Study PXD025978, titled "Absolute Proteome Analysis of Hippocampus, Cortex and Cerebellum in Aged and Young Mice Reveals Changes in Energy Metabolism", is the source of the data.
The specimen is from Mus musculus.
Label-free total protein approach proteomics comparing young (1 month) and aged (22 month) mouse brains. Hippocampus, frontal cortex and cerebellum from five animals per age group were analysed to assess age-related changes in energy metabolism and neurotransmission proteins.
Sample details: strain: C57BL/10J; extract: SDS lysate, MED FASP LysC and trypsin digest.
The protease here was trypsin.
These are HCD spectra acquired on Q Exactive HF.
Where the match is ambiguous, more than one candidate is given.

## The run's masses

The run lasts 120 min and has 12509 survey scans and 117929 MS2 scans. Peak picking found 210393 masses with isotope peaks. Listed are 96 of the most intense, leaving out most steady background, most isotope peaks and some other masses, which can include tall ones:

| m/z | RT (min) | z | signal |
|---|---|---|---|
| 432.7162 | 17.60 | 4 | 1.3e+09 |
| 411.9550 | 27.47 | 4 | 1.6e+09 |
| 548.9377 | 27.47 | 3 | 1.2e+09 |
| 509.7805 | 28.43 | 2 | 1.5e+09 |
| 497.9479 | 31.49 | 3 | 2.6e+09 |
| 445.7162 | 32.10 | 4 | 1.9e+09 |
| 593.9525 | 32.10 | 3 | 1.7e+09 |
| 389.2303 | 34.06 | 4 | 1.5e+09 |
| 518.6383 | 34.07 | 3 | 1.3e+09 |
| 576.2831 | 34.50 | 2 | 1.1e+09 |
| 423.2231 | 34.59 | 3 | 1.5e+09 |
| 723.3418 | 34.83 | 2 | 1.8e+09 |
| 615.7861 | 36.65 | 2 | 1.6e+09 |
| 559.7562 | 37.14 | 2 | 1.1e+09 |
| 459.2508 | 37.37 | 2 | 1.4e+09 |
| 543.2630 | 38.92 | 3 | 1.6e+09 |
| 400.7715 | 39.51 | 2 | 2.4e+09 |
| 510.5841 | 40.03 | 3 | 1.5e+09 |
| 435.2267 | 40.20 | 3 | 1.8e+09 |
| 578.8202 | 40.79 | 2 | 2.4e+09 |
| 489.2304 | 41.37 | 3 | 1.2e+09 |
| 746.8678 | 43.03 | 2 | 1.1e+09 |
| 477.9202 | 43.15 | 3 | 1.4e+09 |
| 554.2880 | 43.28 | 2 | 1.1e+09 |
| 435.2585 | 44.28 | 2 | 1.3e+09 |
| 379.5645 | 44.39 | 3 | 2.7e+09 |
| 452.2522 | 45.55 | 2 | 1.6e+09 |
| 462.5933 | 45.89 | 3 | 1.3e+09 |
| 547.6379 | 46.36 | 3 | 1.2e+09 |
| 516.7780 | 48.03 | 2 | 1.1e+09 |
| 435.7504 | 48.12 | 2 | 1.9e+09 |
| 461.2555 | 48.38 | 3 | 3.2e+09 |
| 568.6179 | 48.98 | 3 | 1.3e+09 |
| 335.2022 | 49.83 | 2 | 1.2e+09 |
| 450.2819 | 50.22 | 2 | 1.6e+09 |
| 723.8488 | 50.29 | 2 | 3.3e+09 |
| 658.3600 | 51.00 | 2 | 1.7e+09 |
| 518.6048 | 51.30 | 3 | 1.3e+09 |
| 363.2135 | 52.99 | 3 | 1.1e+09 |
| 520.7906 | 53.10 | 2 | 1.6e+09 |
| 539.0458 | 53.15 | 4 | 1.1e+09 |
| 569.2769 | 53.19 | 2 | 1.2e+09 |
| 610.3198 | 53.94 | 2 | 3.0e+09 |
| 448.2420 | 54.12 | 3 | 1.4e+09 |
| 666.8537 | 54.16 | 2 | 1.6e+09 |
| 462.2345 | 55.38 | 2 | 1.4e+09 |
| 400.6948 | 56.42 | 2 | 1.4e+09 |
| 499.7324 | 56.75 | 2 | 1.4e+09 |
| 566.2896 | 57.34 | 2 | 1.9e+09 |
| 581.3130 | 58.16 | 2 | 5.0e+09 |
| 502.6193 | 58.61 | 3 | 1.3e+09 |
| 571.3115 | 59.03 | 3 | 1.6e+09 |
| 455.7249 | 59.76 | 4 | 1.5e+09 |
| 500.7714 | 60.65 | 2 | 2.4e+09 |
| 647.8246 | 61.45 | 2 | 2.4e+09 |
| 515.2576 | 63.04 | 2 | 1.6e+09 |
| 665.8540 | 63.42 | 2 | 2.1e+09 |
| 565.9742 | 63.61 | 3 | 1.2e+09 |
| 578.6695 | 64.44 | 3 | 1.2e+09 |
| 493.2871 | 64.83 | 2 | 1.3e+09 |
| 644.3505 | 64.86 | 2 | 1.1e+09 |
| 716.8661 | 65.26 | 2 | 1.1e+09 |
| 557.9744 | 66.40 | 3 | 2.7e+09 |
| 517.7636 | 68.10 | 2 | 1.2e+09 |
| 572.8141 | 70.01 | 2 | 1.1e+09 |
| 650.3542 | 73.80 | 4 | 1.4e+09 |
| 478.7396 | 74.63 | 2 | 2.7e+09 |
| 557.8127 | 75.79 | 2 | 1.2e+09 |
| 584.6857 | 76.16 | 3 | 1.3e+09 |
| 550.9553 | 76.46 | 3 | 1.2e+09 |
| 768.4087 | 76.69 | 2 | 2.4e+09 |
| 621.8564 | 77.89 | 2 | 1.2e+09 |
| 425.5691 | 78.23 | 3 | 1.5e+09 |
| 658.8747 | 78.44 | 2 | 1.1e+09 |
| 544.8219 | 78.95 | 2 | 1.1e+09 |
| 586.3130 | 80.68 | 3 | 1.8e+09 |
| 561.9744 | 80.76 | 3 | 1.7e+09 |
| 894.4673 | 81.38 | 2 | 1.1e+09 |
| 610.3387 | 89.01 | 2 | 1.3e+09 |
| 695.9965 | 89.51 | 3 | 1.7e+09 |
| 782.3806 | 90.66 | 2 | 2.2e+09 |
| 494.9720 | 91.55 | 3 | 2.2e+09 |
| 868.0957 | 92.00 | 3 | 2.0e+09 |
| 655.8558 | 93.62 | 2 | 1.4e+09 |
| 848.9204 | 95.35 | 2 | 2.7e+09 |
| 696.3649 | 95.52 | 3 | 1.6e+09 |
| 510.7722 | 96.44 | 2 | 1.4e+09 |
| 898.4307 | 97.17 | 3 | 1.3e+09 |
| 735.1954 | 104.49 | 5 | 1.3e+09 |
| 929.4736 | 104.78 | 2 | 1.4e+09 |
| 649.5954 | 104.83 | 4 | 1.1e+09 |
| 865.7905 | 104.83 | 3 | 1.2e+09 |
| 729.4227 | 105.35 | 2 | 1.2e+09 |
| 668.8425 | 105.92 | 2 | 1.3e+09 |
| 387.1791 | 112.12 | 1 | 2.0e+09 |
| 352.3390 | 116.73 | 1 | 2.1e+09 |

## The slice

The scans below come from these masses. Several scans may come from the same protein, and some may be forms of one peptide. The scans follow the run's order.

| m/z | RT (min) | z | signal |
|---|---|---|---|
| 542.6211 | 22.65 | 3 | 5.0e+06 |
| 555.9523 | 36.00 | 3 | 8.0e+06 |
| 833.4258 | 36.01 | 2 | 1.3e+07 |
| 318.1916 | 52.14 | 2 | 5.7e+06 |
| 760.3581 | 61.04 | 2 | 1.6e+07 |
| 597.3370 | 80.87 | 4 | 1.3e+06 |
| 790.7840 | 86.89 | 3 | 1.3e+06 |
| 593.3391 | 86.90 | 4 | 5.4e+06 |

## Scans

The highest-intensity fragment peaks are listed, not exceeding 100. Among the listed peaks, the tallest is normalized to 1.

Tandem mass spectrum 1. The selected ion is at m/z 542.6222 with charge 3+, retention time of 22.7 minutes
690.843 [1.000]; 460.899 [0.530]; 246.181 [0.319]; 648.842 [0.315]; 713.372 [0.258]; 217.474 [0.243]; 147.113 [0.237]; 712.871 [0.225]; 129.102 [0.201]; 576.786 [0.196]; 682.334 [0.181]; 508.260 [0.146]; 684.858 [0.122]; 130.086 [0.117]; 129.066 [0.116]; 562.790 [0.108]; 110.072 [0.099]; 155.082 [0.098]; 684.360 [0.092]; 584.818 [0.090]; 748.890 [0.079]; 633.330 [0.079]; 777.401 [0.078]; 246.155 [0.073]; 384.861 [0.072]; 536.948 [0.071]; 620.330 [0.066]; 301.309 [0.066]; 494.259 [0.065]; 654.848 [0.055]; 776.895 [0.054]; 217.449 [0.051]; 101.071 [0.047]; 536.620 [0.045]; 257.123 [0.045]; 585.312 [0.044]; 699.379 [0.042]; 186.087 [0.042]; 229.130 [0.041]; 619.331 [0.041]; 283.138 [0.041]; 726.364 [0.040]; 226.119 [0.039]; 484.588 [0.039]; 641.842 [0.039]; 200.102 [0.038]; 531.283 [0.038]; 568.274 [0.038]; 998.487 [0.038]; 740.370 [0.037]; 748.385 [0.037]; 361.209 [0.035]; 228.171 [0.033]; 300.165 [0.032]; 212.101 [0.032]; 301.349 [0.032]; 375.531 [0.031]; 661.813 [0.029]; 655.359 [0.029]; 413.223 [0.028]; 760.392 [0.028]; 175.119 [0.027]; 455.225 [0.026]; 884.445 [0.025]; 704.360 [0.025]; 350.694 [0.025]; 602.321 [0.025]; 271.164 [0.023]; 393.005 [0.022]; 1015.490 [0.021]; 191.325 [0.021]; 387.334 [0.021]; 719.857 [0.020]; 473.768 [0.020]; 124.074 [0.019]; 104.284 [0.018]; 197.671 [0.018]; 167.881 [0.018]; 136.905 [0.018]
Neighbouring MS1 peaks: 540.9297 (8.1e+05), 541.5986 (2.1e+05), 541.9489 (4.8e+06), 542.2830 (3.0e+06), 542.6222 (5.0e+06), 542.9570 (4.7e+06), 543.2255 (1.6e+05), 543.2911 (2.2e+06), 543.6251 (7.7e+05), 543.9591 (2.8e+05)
Match: AGAGAGAGARGGAPAGVEAR as its M+2 isotope (0.90)
Interpreted peaks: y1 = 175.12; y2 = 246.16; y5 = 531.28; y6 = 602.32; y7 = 699.38; y10 = 884.45; y13²⁺ = 584.82; y14²⁺ = 620.33; y15²⁺ = 648.84; y16²⁺ = 684.36; y17²⁺ = 712.87; y18²⁺ = 748.39; y19²⁺ = 776.90; b2 = 129.07; b3 = 200.10; b4 = 257.12; b10 = 740.37; y2-NH3 = 229.13; y17-NH3²⁺ = 704.36; a2 = 101.07; int. GAG = 186.09; int. GAP = 226.12; int. GGAP = 283.14; y16²⁺ 13C = 684.86; y17²⁺ 13C = 713.37; y18²⁺ 13C = 748.89; y19²⁺ 13C = 777.40

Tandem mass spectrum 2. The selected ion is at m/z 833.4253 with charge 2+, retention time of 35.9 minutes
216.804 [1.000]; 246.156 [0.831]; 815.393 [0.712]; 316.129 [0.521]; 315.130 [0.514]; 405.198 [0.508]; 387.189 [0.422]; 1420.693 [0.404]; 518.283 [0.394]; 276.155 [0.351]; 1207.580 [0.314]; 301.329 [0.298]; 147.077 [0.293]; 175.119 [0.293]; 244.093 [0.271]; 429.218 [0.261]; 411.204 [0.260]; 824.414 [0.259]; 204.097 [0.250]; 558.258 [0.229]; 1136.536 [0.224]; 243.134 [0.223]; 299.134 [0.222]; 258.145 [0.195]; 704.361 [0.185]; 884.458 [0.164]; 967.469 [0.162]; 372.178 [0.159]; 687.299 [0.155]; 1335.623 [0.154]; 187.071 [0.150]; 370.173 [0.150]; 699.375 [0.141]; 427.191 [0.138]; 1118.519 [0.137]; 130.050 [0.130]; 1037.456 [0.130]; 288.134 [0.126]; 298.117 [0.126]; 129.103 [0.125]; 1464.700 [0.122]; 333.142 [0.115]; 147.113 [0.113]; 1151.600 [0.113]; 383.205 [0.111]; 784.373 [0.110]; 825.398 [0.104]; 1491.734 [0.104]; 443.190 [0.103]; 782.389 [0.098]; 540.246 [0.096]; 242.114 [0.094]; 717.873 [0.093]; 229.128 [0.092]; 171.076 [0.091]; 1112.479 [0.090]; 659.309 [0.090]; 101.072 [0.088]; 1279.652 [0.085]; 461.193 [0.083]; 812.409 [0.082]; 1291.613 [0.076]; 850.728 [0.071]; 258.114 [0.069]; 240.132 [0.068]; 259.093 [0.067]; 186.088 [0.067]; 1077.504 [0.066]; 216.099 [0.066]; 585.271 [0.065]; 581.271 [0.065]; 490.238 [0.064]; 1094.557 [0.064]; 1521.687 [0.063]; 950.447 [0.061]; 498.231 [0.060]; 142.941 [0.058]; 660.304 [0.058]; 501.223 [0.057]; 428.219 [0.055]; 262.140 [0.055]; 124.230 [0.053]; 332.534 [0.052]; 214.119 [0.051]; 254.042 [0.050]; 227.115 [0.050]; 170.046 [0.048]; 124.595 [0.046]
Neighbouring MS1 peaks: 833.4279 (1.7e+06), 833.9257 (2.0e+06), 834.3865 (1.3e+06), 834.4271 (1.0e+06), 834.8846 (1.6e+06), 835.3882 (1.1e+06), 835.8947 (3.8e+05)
Match: [+42.0106]-AGAGAGAGARGGAPAGVEAR (0.99)
Interpreted peaks: y1 = 175.12; y2 = 246.16; y7 = 699.38; y10 = 884.46; b2 = 171.08; b3 = 242.11; b4 = 299.13; b5 = 370.17; b6 = 427.19; b7 = 498.23; b10 = 782.39; b13 = 967.47; b18 = 1420.69; b19 = 1491.73; y2-NH3 = 229.13; y12-NH3 = 1094.56; y13-NH3 = 1151.60; y15-NH3 = 1279.65; y17-NH3²⁺ = 704.36; b11-H2O²⁺ = 411.20; b13-NH3 = 950.45; a3 = 214.12; precursor-H2O²⁺ = 824.41; int. GAG = 186.09; int. APA = 240.13

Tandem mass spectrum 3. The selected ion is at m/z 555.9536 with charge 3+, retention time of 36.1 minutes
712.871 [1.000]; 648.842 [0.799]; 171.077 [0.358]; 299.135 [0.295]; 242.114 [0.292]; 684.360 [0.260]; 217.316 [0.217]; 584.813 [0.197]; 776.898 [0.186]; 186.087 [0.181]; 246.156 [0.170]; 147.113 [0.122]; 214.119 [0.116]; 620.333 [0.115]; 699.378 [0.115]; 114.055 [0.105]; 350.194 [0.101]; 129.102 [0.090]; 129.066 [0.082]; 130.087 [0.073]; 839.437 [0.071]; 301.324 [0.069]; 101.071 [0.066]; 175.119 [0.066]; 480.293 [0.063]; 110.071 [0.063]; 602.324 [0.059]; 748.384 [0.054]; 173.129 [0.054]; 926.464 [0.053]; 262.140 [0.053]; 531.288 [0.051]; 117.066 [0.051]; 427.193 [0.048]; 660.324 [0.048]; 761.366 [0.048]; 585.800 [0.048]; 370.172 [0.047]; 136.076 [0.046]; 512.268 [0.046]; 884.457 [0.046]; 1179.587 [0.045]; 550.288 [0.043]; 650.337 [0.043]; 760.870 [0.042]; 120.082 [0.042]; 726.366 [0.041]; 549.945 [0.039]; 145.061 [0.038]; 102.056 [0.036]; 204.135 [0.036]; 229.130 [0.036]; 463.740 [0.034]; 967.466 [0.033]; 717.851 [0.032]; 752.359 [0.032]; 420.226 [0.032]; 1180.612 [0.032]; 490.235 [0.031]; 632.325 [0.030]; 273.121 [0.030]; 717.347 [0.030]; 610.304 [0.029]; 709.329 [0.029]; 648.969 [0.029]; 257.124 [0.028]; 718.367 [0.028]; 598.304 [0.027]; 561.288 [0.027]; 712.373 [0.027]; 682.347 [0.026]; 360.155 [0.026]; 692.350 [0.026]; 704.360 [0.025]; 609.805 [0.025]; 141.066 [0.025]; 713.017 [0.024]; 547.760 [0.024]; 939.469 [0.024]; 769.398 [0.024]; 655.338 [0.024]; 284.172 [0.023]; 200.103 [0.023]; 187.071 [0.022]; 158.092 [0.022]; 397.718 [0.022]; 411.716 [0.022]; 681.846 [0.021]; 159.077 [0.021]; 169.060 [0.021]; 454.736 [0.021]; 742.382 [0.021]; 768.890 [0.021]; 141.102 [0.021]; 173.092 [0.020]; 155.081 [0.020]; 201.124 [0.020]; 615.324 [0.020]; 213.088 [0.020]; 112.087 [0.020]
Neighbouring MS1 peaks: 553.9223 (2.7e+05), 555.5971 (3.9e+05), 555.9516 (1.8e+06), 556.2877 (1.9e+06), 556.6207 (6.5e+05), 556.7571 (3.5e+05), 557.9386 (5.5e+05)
Same neutral mass as scan 2, in a different charge state and at about the same time. Shared peaks include scan 2's b4, b5, b6, b13, y1, y2, y7 and y10.
Match: [+42.0106]-AGAGAGAGARGGAPAGVEAR (0.99)
Interpreted peaks: y1 = 175.12; y2 = 246.16; y5 = 531.29; y6 = 602.32; y7 = 699.38; y7²⁺ = 350.19; y10 = 884.46; y13²⁺ = 584.81; y14²⁺ = 620.33; y15²⁺ = 648.84; y16²⁺ = 684.36; y17²⁺ = 712.87; y18²⁺ = 748.38; y19²⁺ = 776.90; b1 = 114.06; b2 = 171.08; b3 = 242.11; b4 = 299.14; b5 = 370.17; b6 = 427.19; b13 = 967.47; y1-NH3 = 158.09; y2-NH3 = 229.13; y7-NH3 = 682.35; y11-NH3²⁺ = 512.27; y17-NH3²⁺ = 704.36; a3 = 214.12; a13 = 939.47; precursor-H2O³⁺ = 549.95; int. GA-CO = 101.07; int. GA = 129.07; int. GAG = 186.09; int. AGA = 200.10; int. GAGA = 257.12; imm E = 102.06; imm R-NH3 = 112.09

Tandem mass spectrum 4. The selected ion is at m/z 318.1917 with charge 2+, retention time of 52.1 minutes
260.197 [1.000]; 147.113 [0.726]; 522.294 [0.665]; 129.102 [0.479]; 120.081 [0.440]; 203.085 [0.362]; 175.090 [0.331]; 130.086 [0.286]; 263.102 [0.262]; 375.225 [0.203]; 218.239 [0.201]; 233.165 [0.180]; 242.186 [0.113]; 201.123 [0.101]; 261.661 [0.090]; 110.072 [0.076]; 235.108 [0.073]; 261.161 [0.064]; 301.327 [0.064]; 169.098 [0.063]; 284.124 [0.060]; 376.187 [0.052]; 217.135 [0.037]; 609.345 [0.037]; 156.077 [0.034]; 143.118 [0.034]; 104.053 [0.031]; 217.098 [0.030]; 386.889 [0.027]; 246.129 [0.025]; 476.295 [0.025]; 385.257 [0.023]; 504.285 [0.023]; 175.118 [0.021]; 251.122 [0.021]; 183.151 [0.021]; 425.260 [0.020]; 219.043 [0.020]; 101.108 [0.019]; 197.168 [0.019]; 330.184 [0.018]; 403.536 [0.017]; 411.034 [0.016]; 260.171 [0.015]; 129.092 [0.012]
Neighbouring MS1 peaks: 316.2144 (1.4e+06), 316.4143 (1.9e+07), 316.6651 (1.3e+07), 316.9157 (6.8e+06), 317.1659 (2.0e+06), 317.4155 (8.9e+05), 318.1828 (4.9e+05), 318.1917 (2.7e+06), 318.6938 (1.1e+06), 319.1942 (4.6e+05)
Match: no confident match

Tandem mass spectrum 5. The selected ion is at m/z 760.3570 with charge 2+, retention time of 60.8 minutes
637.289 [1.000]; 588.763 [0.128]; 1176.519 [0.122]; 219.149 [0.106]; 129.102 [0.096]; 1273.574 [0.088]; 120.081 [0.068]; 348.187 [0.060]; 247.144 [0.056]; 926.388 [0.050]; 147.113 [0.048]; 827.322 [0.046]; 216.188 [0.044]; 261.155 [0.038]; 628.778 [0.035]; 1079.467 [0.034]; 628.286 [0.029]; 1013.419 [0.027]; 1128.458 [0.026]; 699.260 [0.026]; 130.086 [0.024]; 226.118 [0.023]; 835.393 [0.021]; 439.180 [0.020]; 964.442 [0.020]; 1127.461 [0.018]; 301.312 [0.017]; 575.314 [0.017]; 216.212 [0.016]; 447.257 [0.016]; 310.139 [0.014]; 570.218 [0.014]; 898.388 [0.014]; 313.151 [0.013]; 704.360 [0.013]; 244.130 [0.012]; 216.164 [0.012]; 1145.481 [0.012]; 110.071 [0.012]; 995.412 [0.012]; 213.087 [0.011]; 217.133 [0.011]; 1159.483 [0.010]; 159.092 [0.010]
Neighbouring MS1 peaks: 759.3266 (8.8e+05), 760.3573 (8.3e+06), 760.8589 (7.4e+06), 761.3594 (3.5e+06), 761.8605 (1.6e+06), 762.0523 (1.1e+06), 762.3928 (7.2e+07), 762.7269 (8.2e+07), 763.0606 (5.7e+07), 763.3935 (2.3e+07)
Match: VFPPDEMEQVSNK (0.99)
Interpreted peaks: y1 = 147.11; y2 = 261.16; y3 = 348.19; y4 = 447.26; y5 = 575.31; y6 = 704.36; y7 = 835.39; y8 = 964.44; y9 = 1079.47; y10 = 1176.52; y10²⁺ = 588.76; y11 = 1273.57; y11²⁺ = 637.29; b2 = 247.14; y1-H2O = 129.10; y1-NH3 = 130.09; y2-NH3 = 244.13; y10-NH3 = 1159.48; y11-H2O²⁺ = 628.29; y11-NH3²⁺ = 628.78; a2 = 219.15; int. PD = 213.09; int. PPD = 310.14; int. PPDE = 439.18; int. PPDEM = 570.22; int. PPDEME = 699.26; imm F = 120.08

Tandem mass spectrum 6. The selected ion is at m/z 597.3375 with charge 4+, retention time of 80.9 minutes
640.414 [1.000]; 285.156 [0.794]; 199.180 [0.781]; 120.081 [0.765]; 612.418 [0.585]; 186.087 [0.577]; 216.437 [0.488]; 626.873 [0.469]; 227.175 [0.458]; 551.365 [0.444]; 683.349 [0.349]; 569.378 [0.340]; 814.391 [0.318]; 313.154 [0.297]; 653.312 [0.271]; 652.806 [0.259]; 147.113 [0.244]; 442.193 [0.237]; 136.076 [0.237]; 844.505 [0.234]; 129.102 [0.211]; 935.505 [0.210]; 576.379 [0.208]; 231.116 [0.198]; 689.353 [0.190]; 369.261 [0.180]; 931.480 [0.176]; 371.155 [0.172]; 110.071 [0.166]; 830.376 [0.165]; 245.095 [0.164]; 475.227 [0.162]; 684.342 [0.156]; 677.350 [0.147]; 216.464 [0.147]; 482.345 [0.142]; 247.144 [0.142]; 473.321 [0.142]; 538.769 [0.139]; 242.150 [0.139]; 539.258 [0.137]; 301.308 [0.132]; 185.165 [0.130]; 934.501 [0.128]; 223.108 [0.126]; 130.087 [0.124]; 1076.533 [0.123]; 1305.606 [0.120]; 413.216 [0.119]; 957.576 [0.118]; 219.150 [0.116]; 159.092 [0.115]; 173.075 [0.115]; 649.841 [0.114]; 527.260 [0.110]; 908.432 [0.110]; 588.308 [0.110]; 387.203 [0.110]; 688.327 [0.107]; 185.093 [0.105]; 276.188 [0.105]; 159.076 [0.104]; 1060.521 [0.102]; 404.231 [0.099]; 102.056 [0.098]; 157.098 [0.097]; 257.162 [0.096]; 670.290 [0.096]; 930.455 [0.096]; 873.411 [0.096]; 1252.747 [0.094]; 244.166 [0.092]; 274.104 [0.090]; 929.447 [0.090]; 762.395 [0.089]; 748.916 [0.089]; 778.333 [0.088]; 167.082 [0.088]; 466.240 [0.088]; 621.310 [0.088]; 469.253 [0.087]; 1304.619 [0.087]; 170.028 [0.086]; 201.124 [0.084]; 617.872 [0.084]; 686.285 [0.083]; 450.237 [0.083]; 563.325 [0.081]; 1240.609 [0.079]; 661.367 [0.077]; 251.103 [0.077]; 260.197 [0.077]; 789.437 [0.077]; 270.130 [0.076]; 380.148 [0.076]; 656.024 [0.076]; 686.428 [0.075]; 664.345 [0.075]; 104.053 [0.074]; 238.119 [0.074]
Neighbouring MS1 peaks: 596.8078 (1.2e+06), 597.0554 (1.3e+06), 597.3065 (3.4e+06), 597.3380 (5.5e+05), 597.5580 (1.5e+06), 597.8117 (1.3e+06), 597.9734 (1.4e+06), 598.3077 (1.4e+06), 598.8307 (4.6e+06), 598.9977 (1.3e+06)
Match: LLIQVGHEPM[+15.9949]PPTLGTNVLGRK (0.90)
Interpreted peaks: y1 = 147.11; y4 = 473.32; y6 = 686.43; y8 = 844.51; y9 = 957.58; y12 = 1252.75; y12²⁺ = 626.87; y14²⁺ = 748.92; y16³⁺ = 588.31; b2 = 227.18; y1-H2O = 129.10; y1-NH3 = 130.09; y12-H2O²⁺ = 617.87; a2 = 199.18; imm E = 102.06; imm M = 104.05; imm H = 110.07

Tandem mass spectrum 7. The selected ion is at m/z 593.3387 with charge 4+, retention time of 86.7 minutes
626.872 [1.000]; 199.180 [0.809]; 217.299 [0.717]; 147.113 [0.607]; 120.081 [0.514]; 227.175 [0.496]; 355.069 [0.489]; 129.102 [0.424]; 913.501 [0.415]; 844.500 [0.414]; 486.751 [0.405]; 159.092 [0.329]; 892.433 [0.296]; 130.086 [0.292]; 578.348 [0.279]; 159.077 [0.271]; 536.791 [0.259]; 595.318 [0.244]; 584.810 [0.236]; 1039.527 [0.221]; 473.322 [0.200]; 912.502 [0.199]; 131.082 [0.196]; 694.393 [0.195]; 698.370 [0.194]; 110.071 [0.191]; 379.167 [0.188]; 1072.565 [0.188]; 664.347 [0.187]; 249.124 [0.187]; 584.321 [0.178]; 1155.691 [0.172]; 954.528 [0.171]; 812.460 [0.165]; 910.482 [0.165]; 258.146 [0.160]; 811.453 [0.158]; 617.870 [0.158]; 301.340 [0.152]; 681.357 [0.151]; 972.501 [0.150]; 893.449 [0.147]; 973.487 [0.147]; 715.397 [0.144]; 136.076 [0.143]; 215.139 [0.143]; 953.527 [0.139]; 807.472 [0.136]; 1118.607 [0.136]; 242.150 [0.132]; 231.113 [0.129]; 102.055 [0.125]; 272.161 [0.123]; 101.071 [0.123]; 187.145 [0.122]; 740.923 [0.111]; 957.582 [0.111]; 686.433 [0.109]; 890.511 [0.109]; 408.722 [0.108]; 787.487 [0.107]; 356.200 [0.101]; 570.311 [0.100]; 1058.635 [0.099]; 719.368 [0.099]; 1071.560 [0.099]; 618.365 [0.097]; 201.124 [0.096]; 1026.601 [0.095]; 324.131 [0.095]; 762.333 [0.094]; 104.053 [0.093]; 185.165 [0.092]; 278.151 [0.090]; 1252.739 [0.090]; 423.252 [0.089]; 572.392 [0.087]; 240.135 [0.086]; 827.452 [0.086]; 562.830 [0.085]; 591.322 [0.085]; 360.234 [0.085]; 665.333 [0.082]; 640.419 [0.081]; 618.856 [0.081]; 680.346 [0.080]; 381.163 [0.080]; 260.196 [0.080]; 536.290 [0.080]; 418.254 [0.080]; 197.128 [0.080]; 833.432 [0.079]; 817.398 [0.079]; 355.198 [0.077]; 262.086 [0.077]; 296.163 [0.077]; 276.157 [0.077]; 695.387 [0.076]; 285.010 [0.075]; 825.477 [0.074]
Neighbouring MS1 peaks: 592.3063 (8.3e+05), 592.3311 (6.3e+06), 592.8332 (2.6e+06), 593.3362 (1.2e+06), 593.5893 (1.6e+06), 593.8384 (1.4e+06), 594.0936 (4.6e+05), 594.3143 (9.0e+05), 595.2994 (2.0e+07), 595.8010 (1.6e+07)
Against scan 6, the neutral mass is about 16.00 Da lighter. Recurring here: that scan's b2, y1, y4, y6, y8, y9, y12 and y12²⁺. Shifted by that mass, divided by the ion's charge: scan 6's y14²⁺ to 740.92.
Match: LLIQVGHEPMPPTLGTNVLGRK (0.99)
Interpreted peaks: y1 = 147.11; y3 = 360.23; y4 = 473.32; y5 = 572.39; y6 = 686.43; y7 = 787.49; y8 = 844.50; y9 = 957.58; y10 = 1058.64; y11 = 1155.69; y11²⁺ = 578.35; y12 = 1252.74; y12²⁺ = 626.87; y12³⁺ = 418.25; y14²⁺ = 740.92; y20³⁺ = 715.40; b2 = 227.18; b8 = 890.51; b10 = 1118.61; y1-H2O = 129.10; y1-NH3 = 130.09; y12-H2O²⁺ = 617.87; y12-NH3²⁺ = 618.37; b13-H2O²⁺ = 698.37; a2 = 199.18; int. TLG = 272.16; int. PPT-H2O = 278.15; int. PPT = 296.16; int. GHE = 324.13; imm Q = 101.07; imm E = 102.06; imm M = 104.05; imm H = 110.07

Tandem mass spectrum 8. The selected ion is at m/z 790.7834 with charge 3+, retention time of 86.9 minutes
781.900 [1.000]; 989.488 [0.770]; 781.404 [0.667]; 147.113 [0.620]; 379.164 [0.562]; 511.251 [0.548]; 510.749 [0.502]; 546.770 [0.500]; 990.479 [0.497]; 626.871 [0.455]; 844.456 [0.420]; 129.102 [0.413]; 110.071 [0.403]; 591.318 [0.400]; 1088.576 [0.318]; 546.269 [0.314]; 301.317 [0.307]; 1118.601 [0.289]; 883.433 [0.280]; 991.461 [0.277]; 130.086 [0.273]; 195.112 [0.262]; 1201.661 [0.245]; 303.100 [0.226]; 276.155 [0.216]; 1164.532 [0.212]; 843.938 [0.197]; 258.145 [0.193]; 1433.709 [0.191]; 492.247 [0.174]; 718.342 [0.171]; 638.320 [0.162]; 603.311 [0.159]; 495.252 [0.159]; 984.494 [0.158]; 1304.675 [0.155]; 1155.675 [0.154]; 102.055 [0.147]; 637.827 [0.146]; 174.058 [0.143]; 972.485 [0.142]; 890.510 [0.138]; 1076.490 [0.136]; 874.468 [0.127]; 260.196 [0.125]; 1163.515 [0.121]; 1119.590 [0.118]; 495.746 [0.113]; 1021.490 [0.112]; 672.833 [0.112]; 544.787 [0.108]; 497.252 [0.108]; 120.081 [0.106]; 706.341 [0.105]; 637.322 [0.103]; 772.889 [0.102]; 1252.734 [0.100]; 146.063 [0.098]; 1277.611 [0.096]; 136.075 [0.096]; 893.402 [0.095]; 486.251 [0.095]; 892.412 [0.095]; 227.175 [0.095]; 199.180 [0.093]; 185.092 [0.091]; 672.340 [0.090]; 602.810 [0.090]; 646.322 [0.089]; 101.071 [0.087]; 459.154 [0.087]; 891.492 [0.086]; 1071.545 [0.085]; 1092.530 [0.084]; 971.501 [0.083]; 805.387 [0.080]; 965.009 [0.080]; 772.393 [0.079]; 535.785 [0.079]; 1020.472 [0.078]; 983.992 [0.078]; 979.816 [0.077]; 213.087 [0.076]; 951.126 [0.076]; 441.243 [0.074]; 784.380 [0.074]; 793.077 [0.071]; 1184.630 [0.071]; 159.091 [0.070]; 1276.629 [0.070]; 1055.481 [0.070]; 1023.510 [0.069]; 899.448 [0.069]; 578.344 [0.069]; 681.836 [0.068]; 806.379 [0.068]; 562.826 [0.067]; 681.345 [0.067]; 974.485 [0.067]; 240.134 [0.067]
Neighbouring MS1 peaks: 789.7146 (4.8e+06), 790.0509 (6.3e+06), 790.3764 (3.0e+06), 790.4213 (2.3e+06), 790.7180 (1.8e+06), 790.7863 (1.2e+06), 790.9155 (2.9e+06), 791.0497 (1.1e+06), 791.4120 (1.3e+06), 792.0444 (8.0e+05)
The same neutral mass as scan 7, in a different charge state and at about the same time. Shared peaks include that scan's b2, b8, b10, y1, y11, y11²⁺, y12 and y12²⁺.
Match: LLIQVGHEPMPPTLGTNVLGRK (0.60)
Interpreted peaks: y1 = 147.11; y11 = 1155.68; y11²⁺ = 578.34; y12 = 1252.73; y12²⁺ = 626.87; b2 = 227.18; b8 = 890.51; b10 = 1118.60; y1-H2O = 129.10; y1-NH3 = 130.09; a2 = 199.18; imm Q = 101.07; imm E = 102.06; imm H = 110.07
Further peaks fit a co-eluting peptide: QTFERLVDVICEK, charge 2, m/z 790.41; its peaks: y2 = 276.16; y3 = 379.16; y4 = 492.25; y5 = 591.32; y6 = 706.34; b9 = 1088.58; b10 = 1201.66; b12 = 1433.71

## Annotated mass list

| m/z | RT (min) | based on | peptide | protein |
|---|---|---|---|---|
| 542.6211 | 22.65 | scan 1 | AGAGAGAGARGGAPAGVEAR as its M+2 isotope | Mtch1 |
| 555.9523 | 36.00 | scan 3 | [+42.0106]-AGAGAGAGARGGAPAGVEAR | Mtch1 |
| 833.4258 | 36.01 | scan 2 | [+42.0106]-AGAGAGAGARGGAPAGVEAR | Mtch1 |
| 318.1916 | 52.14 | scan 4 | unassigned | - |
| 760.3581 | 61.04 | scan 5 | VFPPDEMEQVSNK | Mtch1 |
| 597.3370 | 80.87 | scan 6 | LLIQVGHEPM[+15.9949]PPTLGTNVLGRK | Mtch1 |
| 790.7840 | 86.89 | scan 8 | LLIQVGHEPMPPTLGTNVLGRK (uncertain) | Mtch1, if the peptide is right |
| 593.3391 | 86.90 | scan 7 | LLIQVGHEPMPPTLGTNVLGRK | Mtch1 |

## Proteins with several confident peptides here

- Scans 1, 2, 3, 5, 6 and 7: 3 peptides of Mitochondrial carrier homolog 1 (Mtch1, Q791T5). These scans cover residues 20-39, 104-125 and 172-184 of its 389 residues. Scan 8 may belong here too.